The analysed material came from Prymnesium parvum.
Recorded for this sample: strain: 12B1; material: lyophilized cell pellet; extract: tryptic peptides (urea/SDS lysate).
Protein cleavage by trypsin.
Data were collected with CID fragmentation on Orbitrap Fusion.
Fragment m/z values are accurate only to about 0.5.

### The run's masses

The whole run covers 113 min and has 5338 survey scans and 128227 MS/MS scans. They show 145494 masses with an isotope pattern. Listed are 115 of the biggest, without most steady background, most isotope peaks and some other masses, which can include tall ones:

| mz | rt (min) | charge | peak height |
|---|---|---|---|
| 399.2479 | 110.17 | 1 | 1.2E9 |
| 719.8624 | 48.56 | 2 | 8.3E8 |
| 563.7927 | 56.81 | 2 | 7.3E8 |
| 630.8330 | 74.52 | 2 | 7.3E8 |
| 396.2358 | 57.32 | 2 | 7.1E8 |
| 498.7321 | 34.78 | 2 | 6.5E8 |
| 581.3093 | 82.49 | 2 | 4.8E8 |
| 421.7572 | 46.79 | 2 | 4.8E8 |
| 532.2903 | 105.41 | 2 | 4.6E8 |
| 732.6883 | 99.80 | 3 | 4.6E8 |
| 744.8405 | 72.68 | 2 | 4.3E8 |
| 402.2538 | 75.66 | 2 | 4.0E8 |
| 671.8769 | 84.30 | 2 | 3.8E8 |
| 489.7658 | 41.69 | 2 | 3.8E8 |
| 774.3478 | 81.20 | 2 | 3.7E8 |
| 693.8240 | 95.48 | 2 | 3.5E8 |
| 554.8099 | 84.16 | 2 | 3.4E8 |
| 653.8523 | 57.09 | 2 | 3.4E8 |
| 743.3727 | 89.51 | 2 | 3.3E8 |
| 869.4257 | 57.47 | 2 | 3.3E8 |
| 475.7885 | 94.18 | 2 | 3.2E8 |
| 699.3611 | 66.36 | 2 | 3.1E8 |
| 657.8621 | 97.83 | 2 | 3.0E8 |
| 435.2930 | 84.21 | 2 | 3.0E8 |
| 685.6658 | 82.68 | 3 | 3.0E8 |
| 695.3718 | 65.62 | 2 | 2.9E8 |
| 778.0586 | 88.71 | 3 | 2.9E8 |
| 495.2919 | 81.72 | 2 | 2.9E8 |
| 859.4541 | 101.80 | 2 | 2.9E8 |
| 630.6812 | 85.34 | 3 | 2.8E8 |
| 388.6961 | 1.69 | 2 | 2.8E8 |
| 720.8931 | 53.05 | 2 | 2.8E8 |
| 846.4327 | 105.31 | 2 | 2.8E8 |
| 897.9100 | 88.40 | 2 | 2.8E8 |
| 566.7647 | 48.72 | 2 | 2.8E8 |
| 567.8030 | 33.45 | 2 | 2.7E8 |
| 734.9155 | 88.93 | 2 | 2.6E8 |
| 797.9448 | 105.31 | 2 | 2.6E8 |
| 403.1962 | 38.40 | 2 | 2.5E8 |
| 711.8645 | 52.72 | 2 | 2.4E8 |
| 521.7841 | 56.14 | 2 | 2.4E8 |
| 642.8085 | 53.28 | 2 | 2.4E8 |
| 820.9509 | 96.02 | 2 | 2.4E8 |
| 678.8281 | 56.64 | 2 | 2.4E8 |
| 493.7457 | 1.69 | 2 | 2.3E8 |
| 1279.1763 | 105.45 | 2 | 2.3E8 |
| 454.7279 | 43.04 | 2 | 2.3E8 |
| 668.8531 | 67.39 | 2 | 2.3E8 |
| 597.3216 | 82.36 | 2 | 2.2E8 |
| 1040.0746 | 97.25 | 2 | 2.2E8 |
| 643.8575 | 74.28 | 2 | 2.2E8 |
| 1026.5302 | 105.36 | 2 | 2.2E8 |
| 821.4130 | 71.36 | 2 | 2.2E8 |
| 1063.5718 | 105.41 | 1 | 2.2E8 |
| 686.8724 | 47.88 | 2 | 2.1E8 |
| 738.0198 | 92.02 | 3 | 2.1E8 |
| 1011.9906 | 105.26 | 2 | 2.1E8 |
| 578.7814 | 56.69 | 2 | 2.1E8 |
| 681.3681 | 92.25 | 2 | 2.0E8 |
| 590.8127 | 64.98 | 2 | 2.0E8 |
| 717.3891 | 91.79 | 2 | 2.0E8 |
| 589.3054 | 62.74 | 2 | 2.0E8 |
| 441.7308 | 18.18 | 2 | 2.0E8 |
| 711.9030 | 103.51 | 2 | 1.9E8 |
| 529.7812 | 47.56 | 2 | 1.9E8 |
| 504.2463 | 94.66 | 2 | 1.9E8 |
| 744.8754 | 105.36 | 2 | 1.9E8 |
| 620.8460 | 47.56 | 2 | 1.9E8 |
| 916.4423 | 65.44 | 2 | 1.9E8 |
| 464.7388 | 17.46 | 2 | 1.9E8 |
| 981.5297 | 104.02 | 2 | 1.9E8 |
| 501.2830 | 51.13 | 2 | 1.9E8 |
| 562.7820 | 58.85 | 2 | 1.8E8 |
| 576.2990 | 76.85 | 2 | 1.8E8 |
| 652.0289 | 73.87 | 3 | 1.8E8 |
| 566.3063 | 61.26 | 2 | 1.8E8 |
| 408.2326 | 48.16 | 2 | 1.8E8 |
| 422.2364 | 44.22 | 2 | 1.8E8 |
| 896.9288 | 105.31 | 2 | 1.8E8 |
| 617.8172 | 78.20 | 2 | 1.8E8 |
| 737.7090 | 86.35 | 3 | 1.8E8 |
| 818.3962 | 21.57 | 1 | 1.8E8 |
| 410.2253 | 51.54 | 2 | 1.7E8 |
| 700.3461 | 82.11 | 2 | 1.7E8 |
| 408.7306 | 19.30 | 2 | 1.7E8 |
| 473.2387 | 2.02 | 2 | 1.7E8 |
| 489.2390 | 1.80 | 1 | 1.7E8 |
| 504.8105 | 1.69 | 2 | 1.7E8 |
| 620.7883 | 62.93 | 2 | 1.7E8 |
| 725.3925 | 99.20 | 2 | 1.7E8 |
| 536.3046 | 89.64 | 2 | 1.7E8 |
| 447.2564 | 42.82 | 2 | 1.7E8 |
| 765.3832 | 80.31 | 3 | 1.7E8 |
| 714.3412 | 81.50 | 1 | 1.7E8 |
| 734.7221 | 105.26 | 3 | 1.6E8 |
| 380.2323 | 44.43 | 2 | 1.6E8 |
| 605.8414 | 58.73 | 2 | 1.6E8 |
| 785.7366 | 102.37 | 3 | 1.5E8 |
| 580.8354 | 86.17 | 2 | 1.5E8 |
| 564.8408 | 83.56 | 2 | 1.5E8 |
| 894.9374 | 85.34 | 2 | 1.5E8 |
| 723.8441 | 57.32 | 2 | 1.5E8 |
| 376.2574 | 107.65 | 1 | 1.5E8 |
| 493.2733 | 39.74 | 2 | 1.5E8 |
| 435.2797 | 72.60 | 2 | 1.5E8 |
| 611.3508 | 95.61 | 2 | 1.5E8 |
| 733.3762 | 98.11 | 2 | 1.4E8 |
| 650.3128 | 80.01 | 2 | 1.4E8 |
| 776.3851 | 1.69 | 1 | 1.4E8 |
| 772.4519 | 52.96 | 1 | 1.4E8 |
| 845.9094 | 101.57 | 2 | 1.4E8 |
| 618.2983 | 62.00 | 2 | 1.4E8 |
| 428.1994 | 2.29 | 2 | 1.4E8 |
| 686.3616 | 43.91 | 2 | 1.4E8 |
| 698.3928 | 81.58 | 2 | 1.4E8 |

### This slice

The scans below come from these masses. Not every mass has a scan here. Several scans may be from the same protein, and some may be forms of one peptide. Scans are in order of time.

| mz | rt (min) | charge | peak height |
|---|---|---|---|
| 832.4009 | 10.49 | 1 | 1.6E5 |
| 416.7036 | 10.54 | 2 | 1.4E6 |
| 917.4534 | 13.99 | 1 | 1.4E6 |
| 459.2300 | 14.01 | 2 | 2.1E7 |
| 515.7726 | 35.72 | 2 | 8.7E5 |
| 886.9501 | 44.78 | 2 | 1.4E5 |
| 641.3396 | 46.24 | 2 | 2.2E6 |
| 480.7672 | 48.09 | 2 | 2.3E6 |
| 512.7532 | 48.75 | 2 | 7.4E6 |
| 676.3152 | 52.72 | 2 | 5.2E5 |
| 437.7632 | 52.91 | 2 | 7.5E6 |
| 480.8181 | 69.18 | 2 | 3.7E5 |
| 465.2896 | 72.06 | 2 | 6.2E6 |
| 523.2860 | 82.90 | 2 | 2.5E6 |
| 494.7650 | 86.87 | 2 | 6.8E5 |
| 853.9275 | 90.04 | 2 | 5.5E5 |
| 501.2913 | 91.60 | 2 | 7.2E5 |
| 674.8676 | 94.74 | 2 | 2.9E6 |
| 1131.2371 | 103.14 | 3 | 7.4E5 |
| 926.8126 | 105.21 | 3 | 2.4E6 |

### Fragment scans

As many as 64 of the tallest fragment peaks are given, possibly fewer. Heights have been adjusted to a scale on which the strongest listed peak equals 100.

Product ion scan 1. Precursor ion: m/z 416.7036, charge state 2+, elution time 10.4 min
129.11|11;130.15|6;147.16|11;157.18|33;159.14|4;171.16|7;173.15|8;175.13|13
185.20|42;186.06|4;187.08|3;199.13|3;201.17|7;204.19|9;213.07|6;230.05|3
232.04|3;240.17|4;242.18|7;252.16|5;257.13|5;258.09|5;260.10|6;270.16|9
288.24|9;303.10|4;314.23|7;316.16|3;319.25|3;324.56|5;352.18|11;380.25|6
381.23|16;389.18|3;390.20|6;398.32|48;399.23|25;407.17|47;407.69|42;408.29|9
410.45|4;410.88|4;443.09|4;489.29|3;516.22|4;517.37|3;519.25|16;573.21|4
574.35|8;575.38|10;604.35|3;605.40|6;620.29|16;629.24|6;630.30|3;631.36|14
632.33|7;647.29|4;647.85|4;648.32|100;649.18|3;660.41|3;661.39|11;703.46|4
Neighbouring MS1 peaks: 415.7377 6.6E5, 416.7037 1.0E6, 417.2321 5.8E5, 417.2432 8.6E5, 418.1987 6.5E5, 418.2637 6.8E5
Ions assigned:
129.11,y1-H2O
147.16,y1
157.18,a2
185.20,b2
204.19,y2
314.23,b3
319.25,y3
381.23,y7^2
390.20,y4
407.69,parent-H2O^2
519.25,y5
629.24,b6
631.36,y6-NH3
632.33,y6-NH3 M+1
648.32,y6
649.18,y6 M+1
Matches:
1) ALEEADGK [99%]
Source protein: 1-deoxy-D-xylulose-5-phosphate synthase (AB1Y20_016559, A0AB34ID38)

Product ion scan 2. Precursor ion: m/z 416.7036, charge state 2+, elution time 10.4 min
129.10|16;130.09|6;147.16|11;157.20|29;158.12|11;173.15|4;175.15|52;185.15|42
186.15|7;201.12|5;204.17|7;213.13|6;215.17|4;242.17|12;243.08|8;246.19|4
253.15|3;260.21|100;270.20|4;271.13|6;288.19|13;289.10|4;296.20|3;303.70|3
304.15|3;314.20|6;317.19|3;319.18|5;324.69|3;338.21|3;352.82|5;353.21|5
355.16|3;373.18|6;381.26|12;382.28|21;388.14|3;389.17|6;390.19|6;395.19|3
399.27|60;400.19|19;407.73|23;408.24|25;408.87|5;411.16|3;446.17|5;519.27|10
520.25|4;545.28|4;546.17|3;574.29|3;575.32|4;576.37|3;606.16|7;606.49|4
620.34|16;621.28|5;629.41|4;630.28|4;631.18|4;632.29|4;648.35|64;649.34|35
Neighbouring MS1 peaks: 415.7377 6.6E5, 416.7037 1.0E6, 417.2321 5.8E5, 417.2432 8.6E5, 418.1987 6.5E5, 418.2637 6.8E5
Same precursor as scan 1 and at about the same time. Recurring here: scan 1's b2, b3, y1, y2, y3, y5, y6 and y7^2.
Ions assigned:
129.10,y1-H2O
147.16,y1
157.20,a2
185.15,b2
204.17,y2
260.21,y5^2
296.20,b3-H2O
314.20,b3
319.18,y3
373.18,y4-NH3
381.26,y7^2
407.73,parent-H2O^2
519.27,y5
520.25,y5 M+1
630.28,y6-H2O
648.35,y6
649.34,y6 M+1
Matches:
1) ALEEADGK [99%]
Source protein: 1-deoxy-D-xylulose-5-phosphate synthase (AB1Y20_016559, A0AB34ID38)

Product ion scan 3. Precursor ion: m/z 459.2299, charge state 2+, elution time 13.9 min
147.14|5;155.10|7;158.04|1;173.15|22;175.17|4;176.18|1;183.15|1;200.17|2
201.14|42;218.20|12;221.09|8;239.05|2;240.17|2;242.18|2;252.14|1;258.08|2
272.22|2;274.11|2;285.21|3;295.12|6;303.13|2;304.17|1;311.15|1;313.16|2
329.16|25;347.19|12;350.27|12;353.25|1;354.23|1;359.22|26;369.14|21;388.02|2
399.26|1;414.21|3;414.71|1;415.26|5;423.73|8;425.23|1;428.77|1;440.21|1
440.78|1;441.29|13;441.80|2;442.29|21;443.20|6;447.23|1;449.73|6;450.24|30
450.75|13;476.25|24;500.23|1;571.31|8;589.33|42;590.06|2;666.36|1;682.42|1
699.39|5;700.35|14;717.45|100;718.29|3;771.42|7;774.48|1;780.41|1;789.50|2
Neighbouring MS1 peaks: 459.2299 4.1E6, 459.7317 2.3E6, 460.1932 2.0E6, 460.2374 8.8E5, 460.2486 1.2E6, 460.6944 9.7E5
Ions assigned:
147.14,y1
173.15,a2
200.17,y2-H2O
201.14,b2
218.20,y2
295.12,y5^2
329.16,b3
347.19,y3
350.27,y6-H2O^2
359.22,y6^2
423.73,y7^2
442.29,b4
443.20,b4 M+1
450.24,parent-H2O^2
476.25,y4
589.33,y5
699.39,y6-H2O
700.35,b6
717.45,y6
718.29,y6 M+1
771.42,b7
Matches:
1) AEQLEEAK [99%]
Source protein: Uncharacterized protein (AB1Y20_008391, A0AB34IRA7)

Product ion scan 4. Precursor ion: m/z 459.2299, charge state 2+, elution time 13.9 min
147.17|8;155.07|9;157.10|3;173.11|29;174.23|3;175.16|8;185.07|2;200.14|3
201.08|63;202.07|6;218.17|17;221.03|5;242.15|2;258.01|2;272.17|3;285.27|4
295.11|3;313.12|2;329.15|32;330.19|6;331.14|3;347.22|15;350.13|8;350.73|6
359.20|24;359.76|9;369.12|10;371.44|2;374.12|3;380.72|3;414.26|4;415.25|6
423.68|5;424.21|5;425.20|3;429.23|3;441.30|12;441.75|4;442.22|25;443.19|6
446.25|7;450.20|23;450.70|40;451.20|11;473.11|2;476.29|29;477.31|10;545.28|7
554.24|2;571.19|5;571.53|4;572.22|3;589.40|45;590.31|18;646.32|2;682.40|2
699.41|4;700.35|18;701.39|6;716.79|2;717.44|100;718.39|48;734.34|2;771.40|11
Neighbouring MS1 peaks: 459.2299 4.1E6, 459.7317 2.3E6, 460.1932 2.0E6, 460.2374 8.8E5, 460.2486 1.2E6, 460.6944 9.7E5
Same precursor as scan 3 and at about the same time. The peaks in common include that scan's b7, y1, y2, y3, y4, y5, y6 and y6^2.
Ions assigned:
147.17,y1
173.11,a2
200.14,y2-H2O
201.08,b2
218.17,y2
329.15,b3
347.22,y3
359.20,y6^2
414.26,a4
424.21,b4-H2O
442.22,b4
443.19,b4 M+1
450.70,parent-H2O^2
476.29,y4
477.31,y4 M+1
554.24,b5-NH3
589.40,y5
590.31,y5 M+1
682.40,b6-H2O
699.41,y6-H2O
700.35,b6
701.39,b6 M+1
717.44,y6
718.39,y6 M+1
771.40,b7
Matches:
1) AEQLEEAK [99%]
Source protein: Uncharacterized protein (AB1Y20_008391, A0AB34IRA7)

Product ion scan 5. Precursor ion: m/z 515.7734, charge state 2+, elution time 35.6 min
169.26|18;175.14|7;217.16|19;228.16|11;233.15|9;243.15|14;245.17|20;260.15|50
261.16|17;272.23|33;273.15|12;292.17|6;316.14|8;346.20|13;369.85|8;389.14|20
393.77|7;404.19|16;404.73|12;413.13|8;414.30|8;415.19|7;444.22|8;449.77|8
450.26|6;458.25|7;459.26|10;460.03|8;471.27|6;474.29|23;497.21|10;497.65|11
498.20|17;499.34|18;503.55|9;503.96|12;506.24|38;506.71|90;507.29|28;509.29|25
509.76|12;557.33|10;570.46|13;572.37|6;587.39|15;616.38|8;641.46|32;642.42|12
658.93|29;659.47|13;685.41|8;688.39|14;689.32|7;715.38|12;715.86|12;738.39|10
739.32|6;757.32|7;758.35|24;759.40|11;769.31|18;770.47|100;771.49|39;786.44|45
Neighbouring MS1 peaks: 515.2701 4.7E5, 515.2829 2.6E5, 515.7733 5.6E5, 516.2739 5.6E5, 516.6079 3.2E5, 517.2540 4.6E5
Ions assigned:
175.14,y1
217.16,a2
245.17,b2
316.14,b3
346.20,y3
393.77,y7^2
444.22,b4
459.26,y8^2
474.29,y4
506.71,parent-H2O^2
557.33,b5
587.39,y5
685.41,b6
715.38,y6
786.44,y7
Matches:
1) IMAQLQNGR [99%]
Source protein: PDZ domain-containing protein (AB1Y20_018015, A0AB34JNM7)

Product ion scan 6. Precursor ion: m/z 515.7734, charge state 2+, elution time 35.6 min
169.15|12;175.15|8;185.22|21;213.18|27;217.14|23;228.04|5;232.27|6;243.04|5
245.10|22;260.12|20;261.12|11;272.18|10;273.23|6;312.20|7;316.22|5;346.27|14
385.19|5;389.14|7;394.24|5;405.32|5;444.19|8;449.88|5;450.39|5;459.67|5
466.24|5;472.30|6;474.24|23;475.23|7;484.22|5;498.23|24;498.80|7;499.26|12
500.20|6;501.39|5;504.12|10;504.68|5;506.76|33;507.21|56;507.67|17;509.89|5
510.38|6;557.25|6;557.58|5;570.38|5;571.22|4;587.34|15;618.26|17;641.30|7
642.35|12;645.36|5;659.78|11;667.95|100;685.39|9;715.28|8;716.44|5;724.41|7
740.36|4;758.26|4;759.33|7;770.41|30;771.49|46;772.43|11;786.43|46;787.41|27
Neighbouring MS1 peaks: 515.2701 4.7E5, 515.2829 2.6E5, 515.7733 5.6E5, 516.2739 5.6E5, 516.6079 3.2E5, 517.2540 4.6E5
The same precursor as scan 5 and at about the same time. Shared peaks include scan 5's b4, b5, b6, y1, y3, y4, y5 and y7.
Ions assigned:
175.15,y1
217.14,a2
232.27,y2
245.10,b2
316.22,b3
346.27,y3
444.19,b4
474.24,y4
475.23,y4 M+1
507.21,parent-H2O^2
557.25,b5
570.38,y5-NH3
587.34,y5
685.39,b6
786.43,y7
787.41,y7 M+1
Matches:
1) IMAQLQNGR [99%]
Source protein: PDZ domain-containing protein (AB1Y20_018015, A0AB34JNM7)

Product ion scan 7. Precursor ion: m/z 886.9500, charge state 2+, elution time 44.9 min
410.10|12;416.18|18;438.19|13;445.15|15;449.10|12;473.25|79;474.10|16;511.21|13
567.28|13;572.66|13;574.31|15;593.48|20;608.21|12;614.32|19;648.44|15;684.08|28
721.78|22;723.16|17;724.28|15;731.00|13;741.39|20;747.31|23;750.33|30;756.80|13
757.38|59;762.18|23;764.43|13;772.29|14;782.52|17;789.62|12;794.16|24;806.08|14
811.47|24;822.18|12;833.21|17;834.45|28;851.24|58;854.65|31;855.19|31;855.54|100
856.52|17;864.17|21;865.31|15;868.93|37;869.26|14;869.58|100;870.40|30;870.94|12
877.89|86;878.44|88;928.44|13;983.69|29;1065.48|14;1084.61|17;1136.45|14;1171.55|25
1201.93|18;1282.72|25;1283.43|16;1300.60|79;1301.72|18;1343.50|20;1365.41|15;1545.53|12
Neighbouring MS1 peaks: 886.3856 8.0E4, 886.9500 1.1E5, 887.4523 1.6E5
Ions assigned:
473.25,y4
474.10,y4 M+1
574.31,a6
723.16,y14^2
741.39,y7-NH3
772.29,b8-H2O
855.54,y8
856.52,y8 M+1
877.89,parent-H2O^2
983.69,y9
1084.61,y10
1171.55,y11
1282.72,b13-H2O
1300.60,b13
1301.72,b13 M+1
1343.50,y13
1545.53,y15
Matches:
1) NITTTASTQPADVPQTK [99%]
Source protein: ubiquitinyl hydrolase 1 (AB1Y20_001232, A0AB34KB11)

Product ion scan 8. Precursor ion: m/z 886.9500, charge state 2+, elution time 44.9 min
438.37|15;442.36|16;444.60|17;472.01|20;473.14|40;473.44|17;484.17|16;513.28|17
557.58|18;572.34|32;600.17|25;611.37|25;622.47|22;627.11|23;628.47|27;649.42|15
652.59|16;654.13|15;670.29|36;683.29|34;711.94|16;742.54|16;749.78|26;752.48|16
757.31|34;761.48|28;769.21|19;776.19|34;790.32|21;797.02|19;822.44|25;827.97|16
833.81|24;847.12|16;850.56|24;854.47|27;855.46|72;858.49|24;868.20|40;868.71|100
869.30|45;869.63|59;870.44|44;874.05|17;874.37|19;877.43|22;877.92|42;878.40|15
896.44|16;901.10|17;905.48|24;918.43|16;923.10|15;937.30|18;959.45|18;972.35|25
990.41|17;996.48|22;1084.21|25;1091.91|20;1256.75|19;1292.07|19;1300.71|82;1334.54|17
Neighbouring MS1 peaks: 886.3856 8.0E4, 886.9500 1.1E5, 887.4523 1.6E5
Same precursor as scan 7 and at about the same time. Shared peaks include that scan's b13, y4 and y8.
Ions assigned:
473.14,y4
513.28,b5-H2O
572.34,y5
790.32,b8
855.46,y8
877.92,parent-H2O^2
918.43,b9
1300.71,b13
Matches:
1) NITTTASTQPADVPQTK [90%]
Source protein: ubiquitinyl hydrolase 1 (AB1Y20_001232, A0AB34KB11)

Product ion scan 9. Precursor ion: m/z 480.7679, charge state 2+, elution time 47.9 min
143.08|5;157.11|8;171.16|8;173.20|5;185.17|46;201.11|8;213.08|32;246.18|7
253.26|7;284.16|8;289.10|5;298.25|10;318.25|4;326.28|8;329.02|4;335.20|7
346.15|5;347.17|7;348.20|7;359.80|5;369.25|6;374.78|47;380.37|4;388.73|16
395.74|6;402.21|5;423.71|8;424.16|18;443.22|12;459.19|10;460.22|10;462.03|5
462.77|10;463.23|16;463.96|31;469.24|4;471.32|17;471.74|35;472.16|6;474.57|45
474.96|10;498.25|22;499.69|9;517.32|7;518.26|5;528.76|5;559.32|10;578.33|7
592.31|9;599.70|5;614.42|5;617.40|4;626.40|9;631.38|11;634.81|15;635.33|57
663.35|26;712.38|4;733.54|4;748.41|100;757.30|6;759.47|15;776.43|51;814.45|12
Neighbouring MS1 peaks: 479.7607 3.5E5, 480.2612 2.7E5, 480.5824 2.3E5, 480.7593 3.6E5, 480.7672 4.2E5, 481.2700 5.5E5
Ions assigned:
185.17,a2
213.08,b2
298.25,a3
326.28,b3
335.20,y3
374.78,y6^2
424.16,y7^2
463.23,b4
471.74,parent-H2O^2
498.25,y4
626.40,b5
635.33,y5
748.41,y6
757.30,b6
814.45,b7
Matches:
1) LVLHYMGK [99%]
Source protein: 60S ribosomal protein L34 (AB1Y20_004793, A0AB34J077)

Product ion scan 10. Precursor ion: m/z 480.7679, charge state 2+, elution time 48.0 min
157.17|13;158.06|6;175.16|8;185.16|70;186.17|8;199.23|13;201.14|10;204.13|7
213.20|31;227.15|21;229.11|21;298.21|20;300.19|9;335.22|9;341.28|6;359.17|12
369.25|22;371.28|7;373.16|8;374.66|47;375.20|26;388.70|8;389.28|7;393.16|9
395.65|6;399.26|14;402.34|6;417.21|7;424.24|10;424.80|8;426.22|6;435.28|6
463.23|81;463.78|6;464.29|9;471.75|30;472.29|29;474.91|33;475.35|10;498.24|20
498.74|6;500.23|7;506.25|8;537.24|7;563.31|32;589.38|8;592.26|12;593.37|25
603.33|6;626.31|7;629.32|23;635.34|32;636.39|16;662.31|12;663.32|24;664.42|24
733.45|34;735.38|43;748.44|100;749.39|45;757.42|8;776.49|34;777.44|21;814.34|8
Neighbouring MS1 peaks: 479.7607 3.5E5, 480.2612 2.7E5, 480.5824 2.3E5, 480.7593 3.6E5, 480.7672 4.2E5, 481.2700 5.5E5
The same precursor as scan 9 and at about the same time. The peaks in common include scan 9's b6, b7, y3, y4, y5, y6, y6^2 and y7^2.
Ions assigned:
185.16,a2
204.13,y2
213.20,b2
298.21,a3
335.22,y3
374.66,y6^2
424.24,y7^2
463.23,b4
471.75,parent-H2O^2
498.24,y4
626.31,b5
635.34,y5
636.39,y5 M+1
748.44,y6
749.39,y6 M+1
757.42,b6
814.34,b7
Matches:
1) LVLHYMGK [99%]
Source protein: 60S ribosomal protein L34 (AB1Y20_004793, A0AB34J077)

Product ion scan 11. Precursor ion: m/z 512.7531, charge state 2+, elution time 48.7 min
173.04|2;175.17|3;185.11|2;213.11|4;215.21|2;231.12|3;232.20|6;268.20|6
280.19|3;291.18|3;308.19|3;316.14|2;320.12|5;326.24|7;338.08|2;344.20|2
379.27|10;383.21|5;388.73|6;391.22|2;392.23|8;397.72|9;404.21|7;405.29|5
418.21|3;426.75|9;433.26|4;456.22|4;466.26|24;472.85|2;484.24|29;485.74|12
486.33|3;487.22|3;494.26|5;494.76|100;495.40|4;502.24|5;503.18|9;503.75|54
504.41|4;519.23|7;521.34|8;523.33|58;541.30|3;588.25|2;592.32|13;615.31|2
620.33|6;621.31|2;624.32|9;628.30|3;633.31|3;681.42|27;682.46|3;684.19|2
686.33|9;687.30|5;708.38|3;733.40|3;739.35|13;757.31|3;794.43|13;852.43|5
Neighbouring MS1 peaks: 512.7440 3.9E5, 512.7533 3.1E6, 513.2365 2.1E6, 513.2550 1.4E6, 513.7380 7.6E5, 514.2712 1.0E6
Ions assigned:
175.17,y1
213.11,b2-H2O
215.21,y2-NH3
231.12,b2
232.20,y2
316.14,a3
326.24,b3-H2O
344.20,b3
379.27,y3
383.21,b4-H2O
397.72,y8^2
466.26,y4
484.24,b5-H2O
502.24,b5
503.75,parent-H2O^2
523.33,y5
541.30,b6-H2O
624.32,y6
628.30,b7-H2O
681.42,y7
682.46,y7 M+1
794.43,y8
Matches:
1) ETLGTGSFGR [99%]
Source protein: cAMP-dependent protein kinase (AB1Y20_013958, A0AB34IF42)

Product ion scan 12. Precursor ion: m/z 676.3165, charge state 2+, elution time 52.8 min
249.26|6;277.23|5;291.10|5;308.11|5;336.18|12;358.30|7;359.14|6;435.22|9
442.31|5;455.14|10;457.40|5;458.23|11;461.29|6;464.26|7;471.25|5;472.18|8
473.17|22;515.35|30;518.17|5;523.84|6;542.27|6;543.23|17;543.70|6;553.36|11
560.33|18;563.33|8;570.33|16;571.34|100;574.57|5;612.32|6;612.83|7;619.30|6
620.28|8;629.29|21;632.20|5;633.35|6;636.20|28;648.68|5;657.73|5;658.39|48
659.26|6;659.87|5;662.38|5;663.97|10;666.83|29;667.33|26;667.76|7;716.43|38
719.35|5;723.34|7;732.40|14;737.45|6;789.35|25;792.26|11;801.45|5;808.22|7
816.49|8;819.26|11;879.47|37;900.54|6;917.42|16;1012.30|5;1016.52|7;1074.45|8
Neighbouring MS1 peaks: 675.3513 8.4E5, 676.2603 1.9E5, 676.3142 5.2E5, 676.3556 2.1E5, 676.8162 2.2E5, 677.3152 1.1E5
Ions assigned:
308.11,a3
336.18,b3
435.22,b4
542.27,y6-H2O
543.23,y6-NH3
560.33,y6
563.33,b5
620.28,b6
667.33,parent-H2O^2
732.40,y8
789.35,y9
792.26,b8
917.42,y10
1016.52,y11
Matches:
1) GFMVQGGDPTGTGK [90%]
Source protein: Peptidyl-prolyl cis-trans isomerase (AB1Y20_001861, A0AB34J9A9)

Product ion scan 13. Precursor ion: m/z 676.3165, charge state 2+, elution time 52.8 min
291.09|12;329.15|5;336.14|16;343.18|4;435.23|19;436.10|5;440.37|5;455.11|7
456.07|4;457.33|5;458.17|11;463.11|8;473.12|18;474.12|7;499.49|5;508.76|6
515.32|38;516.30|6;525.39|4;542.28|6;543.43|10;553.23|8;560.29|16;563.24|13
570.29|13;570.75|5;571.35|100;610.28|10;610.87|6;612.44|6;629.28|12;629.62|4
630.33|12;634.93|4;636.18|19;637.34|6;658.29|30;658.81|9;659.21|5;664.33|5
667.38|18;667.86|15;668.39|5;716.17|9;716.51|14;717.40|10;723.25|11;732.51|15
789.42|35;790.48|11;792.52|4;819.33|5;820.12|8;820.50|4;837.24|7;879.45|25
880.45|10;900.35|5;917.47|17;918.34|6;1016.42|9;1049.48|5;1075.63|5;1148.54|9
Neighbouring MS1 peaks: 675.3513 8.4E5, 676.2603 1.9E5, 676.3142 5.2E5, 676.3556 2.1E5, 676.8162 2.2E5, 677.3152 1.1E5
The same precursor as scan 12 and at about the same time. The peaks in common include scan 12's b3, b4, b5, y6, y8, y9, y10 and y11.
Ions assigned:
336.14,b3
435.23,b4
436.10,b4 M+1
508.76,y11^2
542.28,y6-H2O
560.29,y6
563.24,b5
658.29,y7-NH3
667.38,parent-H2O^2
732.51,y8
789.42,y9
790.48,y9 M+1
900.35,y10-NH3
917.47,y10
918.34,y10 M+1
1016.42,y11
1148.54,b12
Matches:
1) GFMVQGGDPTGTGK [99%]
Source protein: Peptidyl-prolyl cis-trans isomerase (AB1Y20_001861, A0AB34J9A9)

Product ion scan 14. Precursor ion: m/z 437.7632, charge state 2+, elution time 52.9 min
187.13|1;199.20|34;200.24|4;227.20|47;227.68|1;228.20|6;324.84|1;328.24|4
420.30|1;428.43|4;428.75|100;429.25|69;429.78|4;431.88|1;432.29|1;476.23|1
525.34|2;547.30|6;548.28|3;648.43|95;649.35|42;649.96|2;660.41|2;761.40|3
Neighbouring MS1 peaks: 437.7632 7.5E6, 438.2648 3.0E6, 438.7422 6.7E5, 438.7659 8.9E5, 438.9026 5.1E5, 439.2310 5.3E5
Ions assigned:
199.20,a2
227.20,b2
328.24,b3
428.75,parent-H2O^2
547.30,y5
548.28,y5 M+1
648.43,y6
649.35,y6 M+1
761.40,y7
Matches:
1) LLTADLTK [99%]
Source protein: cAMP-dependent protein kinase (AB1Y20_013958, A0AB34IF42)

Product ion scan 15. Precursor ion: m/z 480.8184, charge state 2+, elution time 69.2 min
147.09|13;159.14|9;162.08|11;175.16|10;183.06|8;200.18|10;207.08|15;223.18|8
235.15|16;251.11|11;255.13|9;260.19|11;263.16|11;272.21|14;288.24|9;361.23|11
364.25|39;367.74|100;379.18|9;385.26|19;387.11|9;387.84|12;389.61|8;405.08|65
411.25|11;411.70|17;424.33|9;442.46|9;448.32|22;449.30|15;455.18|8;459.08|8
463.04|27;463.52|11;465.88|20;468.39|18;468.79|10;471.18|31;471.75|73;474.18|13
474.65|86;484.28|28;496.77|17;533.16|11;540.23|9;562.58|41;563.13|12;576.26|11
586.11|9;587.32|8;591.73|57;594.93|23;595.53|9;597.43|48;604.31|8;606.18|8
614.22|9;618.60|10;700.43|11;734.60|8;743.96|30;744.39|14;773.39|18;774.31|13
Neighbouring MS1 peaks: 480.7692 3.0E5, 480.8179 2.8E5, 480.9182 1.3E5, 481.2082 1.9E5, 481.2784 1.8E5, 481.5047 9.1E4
Ions assigned: -
Matches: unidentified

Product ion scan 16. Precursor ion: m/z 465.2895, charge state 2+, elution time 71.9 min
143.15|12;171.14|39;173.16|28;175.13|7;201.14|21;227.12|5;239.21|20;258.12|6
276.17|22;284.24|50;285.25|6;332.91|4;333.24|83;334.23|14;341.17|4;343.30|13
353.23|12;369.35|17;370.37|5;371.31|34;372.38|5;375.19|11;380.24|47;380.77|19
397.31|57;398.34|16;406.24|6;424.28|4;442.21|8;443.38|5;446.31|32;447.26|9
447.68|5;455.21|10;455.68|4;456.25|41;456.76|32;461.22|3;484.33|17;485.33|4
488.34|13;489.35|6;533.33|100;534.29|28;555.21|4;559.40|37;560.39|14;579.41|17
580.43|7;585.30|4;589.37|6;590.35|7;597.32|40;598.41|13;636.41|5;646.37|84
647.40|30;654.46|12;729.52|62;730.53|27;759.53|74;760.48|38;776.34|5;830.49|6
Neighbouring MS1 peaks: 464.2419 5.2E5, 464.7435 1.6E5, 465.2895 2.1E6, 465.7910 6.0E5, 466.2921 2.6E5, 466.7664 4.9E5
Ions assigned:
143.15,a2
171.14,b2
175.13,y1
276.17,y2
284.24,b3
333.24,y3
369.35,a4
380.24,y7^2
397.31,b4
398.34,b4 M+1
446.31,y4
447.26,y4 M+1
456.25,parent-H2O^2
484.33,b5
485.33,b5 M+1
533.33,y5
534.29,y5 M+1
579.41,b6-H2O
597.32,b6
598.41,b6 M+1
636.41,b7-H2O
646.37,y6
647.40,y6 M+1
654.46,b7
759.53,y7
760.48,y7 M+1
830.49,y8
Matches:
1) VAILSLGTR [99%]
Source protein: 1-deoxy-D-xylulose-5-phosphate synthase (AB1Y20_016559, A0AB34ID38)

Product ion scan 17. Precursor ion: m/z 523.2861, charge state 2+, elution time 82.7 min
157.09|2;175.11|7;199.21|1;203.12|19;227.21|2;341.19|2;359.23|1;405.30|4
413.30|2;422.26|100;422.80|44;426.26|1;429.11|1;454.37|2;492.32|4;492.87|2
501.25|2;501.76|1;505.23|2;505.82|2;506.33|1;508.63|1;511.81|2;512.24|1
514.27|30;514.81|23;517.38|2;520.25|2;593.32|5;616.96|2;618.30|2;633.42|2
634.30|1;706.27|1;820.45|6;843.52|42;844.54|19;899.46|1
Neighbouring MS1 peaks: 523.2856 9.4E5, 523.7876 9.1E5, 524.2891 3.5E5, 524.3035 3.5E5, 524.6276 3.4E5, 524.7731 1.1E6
Ions assigned:
203.12,b2
405.30,y3
413.30,b4
422.26,y7^2
514.27,parent-H2O^2
633.42,y5
634.30,y5 M+1
843.52,y7
844.54,y7 M+1
Matches:
1) TTPLLDMVR [99%]
Source protein: 1-deoxy-D-xylulose-5-phosphate synthase (AB1Y20_016559, A0AB34ID38)

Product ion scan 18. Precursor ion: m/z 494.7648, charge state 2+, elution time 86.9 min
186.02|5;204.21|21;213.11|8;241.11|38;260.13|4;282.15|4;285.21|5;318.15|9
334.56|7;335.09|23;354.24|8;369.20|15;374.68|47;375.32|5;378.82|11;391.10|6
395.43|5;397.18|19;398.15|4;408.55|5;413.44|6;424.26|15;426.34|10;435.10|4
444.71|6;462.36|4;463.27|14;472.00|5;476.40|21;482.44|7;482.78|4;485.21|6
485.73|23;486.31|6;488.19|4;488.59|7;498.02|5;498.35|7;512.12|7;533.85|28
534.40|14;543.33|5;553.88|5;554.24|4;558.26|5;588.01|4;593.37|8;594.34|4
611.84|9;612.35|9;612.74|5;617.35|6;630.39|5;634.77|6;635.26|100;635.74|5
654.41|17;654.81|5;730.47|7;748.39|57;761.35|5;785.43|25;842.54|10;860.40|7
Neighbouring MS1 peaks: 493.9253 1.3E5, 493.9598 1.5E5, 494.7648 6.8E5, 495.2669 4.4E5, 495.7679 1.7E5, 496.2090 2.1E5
Against scan 9, this peptide measures about 27.99 Da heavier. Recurring here: scan 9's y3, y5, y6, y6^2 and y7^2. Moved by the same mass: scan 9's b2 to 241.11, b3 to 354.24, b5 to 654.41, b6 to 785.43, b7 to 842.54.
Ions assigned:
204.21,y2
213.11,a2
241.11,b2
318.15,y3-NH3 or y5^2
335.09,y3
354.24,b3
374.68,y6^2
424.26,y7^2
463.27,a4
485.73,parent-H2O^2
635.26,y5
654.41,b5
748.39,y6
785.43,b6
842.54,b7
Matches:
1) (+27.99)-LVLHYMGK [85%]
2) something else [15%]
Source protein: 60S ribosomal protein L34 (AB1Y20_004793, A0AB34J077)

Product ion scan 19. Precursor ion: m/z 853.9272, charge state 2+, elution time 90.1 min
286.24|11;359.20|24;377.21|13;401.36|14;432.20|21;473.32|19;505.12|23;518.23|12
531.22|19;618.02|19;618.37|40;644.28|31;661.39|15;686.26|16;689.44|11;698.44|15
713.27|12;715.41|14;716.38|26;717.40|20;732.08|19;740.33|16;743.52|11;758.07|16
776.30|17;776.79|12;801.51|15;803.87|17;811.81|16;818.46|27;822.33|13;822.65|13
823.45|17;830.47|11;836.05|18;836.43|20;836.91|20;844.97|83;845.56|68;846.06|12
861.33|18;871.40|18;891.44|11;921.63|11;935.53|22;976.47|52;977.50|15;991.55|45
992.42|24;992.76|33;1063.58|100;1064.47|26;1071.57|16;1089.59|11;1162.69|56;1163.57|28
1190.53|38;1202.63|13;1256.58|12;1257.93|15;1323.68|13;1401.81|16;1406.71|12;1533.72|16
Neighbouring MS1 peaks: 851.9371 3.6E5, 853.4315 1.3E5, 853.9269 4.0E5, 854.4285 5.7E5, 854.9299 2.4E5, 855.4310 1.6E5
Ions assigned:
286.24,b3
359.20,y3-H2O
377.21,y3
505.12,y4
618.37,y5
644.28,b6
713.27,b7-H2O
717.40,y6
801.51,y7-NH3
818.46,y7
844.97,parent-H2O^2
871.40,b9-H2O
976.47,y9
977.50,y9 M+1
1063.58,y10
1064.47,y10 M+1
1071.57,b11-H2O
1089.59,b11
1162.69,y11
1163.57,y11 M+1
1202.63,b12
1401.81,b14
Matches:
1) IGDC(+57.02)VVSGTTVLQAMR [99%]
Source protein: amino-acid N-acetyltransferase (AB1Y20_010892, A0AB34IQZ9)

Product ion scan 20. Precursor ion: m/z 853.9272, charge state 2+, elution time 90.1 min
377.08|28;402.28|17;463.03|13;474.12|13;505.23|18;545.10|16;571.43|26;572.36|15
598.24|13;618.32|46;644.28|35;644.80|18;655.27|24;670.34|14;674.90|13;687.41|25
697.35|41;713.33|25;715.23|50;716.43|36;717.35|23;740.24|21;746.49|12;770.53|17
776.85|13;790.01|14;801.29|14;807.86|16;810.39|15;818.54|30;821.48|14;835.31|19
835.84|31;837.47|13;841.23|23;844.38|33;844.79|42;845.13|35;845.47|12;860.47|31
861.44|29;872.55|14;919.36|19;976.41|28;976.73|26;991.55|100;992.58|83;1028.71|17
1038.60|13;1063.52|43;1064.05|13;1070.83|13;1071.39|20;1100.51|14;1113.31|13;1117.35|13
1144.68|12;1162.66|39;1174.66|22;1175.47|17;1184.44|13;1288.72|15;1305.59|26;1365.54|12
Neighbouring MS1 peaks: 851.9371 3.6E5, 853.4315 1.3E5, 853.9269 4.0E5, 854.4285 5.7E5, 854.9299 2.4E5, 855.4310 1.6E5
The same precursor as scan 19 and at about the same time. The peaks in common include scan 19's b6, y3, y4, y5, y7, y9, y10 and y11.
Ions assigned:
377.08,y3
505.23,y4
545.10,b5
618.32,y5
644.28,b6
713.33,b7-H2O
818.54,y7
844.79,parent-H2O^2
919.36,y8
976.41,y9
1063.52,y10
1071.39,b11-H2O
1144.68,y11-H2O
1162.66,y11
1184.44,b12-H2O
Matches:
1) IGDC(+57.02)VVSGTTVLQAMR [99%]
Source protein: amino-acid N-acetyltransferase (AB1Y20_010892, A0AB34IQZ9)

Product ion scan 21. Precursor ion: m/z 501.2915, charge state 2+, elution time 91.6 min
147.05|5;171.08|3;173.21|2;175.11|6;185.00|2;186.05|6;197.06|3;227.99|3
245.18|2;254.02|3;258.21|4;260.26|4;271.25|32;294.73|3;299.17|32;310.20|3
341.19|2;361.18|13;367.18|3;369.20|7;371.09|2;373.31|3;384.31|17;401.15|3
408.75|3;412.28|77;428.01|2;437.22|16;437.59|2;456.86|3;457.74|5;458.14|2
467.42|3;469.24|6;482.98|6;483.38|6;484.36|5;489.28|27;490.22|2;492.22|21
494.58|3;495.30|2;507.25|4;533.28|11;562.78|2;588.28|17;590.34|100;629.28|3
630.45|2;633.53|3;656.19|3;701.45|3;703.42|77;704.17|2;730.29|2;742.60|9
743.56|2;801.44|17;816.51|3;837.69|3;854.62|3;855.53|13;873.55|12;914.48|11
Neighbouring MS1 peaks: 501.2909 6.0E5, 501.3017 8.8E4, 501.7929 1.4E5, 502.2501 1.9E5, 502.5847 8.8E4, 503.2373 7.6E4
Ions assigned:
147.05,y1
186.05,b3
260.26,y2
271.25,a4
299.17,b4
373.31,y3
384.31,a5
408.75,y7^2
412.28,b5
437.22,y8^2
469.24,b6
492.22,parent-H2O^2
533.28,y4
590.34,y5
629.28,b7
703.42,y6
816.51,y7
855.53,b9
873.55,y8
Matches:
1) GAGLLGC(+57.02)ILK [99%]
Source protein: Activator of Hsp90 ATPase AHSA1-like N-terminal domain-containing protein (AB1Y20_022376, A0AB34JG06)

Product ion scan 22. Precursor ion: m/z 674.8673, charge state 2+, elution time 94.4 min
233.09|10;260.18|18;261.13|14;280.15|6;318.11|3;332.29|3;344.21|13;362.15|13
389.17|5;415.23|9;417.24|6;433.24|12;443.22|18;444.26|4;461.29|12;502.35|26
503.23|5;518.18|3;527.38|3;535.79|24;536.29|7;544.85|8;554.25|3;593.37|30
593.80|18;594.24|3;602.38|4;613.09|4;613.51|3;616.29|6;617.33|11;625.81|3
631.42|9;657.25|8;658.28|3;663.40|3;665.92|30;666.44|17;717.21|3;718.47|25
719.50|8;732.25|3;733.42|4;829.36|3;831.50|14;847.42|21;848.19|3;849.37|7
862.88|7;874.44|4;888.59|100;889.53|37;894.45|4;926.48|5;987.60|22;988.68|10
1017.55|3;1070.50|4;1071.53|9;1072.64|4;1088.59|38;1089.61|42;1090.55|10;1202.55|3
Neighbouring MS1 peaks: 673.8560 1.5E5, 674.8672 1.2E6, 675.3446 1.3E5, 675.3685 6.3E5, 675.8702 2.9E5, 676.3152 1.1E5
Ions assigned:
233.09,a2
260.18,y2
261.13,b2
344.21,b3-H2O
362.15,b3
389.17,y3
433.24,a4
443.22,b4-H2O
461.29,b4
502.35,y4
503.23,y4 M+1
518.18,b5
535.79,y10-H2O^2
544.85,y10^2
593.37,y11^2
617.33,y5
631.42,b6
665.92,parent-H2O^2
718.47,y6
719.50,y6 M+1
829.36,b8-H2O
831.50,y7
847.42,b8
888.59,y8
889.53,y8 M+1
987.60,y9
988.68,y9 M+1
1071.53,b10-H2O
1072.64,b10-H2O M+1
1088.59,y10
1089.61,b10
1090.55,b10 M+1
1202.55,b11
Matches:
1) YPTVGLTDLELK [99%]
Source protein: cAMP-dependent protein kinase (AB1Y20_013958, A0AB34IF42)

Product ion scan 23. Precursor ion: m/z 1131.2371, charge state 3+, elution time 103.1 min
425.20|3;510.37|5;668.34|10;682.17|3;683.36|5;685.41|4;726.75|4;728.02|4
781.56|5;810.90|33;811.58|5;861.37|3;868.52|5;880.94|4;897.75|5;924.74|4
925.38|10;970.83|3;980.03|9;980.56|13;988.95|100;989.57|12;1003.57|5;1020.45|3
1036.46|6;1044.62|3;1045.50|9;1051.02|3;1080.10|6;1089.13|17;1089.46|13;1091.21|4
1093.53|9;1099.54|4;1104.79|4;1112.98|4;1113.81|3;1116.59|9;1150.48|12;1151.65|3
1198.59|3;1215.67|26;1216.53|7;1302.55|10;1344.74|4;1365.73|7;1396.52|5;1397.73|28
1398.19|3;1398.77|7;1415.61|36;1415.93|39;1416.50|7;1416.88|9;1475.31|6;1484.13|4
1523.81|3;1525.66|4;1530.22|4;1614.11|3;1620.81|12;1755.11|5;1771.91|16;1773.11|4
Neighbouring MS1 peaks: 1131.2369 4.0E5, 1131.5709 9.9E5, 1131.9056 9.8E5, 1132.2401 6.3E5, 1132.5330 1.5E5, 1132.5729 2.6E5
Ions assigned:
425.20,b4
510.37,y4
668.34,y6
683.36,y15^2
685.41,b6-NH3
781.56,y7
810.90,y18^2
861.37,y19^2
868.52,y8
880.94,y20-H2O^2
925.38,y9
980.03,y22-H2O^2
988.95,y22^2
1045.50,y23^2
1080.10,y24-H2O^2
1089.13,y24^2
1093.53,y11
1099.54,b10-NH3
1116.59,b10
1150.48,y12 or b24^2
1215.67,b11
1216.53,b11 M+1
1302.55,b12
1365.73,y15
1415.93,b13
1475.31,y31-H2O^2
1484.13,y31^2
1523.81,y17
1620.81,y18
1771.91,b17
1773.11,b17 M+1
Matches:
1) VIVIYNDNGQVSLPTGTPSAGGTGPAGSLSAYTAR [99%]
Source protein: 1-deoxy-D-xylulose-5-phosphate synthase (AB1Y20_016559, A0AB34ID38)

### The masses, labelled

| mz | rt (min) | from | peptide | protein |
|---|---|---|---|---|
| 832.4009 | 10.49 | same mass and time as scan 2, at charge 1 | ALEEADGK | 1-deoxy-D-xylulose-5-phosphate synthase (A0AB34ID38) |
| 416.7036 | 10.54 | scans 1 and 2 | ALEEADGK | 1-deoxy-D-xylulose-5-phosphate synthase (A0AB34ID38) |
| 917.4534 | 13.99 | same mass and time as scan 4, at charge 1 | AEQLEEAK | Uncharacterized protein (A0AB34IRA7) |
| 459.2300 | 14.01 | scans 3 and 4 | AEQLEEAK | Uncharacterized protein (A0AB34IRA7) |
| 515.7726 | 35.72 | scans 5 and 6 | IMAQLQNGR | PDZ domain-containing protein (A0AB34JNM7) |
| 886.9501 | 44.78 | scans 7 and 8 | NITTTASTQPADVPQTK | ubiquitinyl hydrolase 1 (A0AB34KB11) |
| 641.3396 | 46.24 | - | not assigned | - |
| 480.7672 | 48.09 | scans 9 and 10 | LVLHYMGK | 60S ribosomal protein L34 (A0AB34J077) |
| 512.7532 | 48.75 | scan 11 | ETLGTGSFGR | cAMP-dependent protein kinase (A0AB34IF42) |
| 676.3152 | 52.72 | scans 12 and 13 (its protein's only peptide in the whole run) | GFMVQGGDPTGTGK | Peptidyl-prolyl cis-trans isomerase (A0AB34J9A9) (rests on one peptide) |
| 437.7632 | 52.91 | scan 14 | LLTADLTK | cAMP-dependent protein kinase (A0AB34IF42) |
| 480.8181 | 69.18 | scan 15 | not assigned | - |
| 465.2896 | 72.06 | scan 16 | VAILSLGTR | 1-deoxy-D-xylulose-5-phosphate synthase (A0AB34ID38) |
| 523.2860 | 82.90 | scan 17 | TTPLLDMVR | 1-deoxy-D-xylulose-5-phosphate synthase (A0AB34ID38) |
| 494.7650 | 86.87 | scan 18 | (+27.99)-LVLHYMGK | 60S ribosomal protein L34 (A0AB34J077) |
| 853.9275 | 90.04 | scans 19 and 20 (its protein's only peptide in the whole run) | IGDC(+57.02)VVSGTTVLQAMR | amino-acid N-acetyltransferase (A0AB34IQZ9) (rests on one peptide) |
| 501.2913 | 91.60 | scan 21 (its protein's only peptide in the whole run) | GAGLLGC(+57.02)ILK | Activator of Hsp90 ATPase AHSA1-like N-terminal domain-containing protein (A0AB34JG06) (rests on one peptide) |
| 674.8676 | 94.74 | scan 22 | YPTVGLTDLELK | cAMP-dependent protein kinase (A0AB34IF42) |
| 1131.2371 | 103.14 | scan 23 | VIVIYNDNGQVSLPTGTPSAGGTGPAGSLSAYTAR | 1-deoxy-D-xylulose-5-phosphate synthase (A0AB34ID38) |
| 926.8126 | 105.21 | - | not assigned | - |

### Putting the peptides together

- Scans 1, 2, 16, 17 and 23: 4 peptides of 1-deoxy-D-xylulose-5-phosphate synthase (AB1Y20_016559, A0AB34ID38). These scans cover residues 66-74, 234-268, 597-605 and 615-622 of its 738 residues.
- Scans 11, 14 and 22: 3 peptides of cAMP-dependent protein kinase (AB1Y20_013958, A0AB34IF42). These scans cover residues 6-27 and 243-250 of its 323 residues.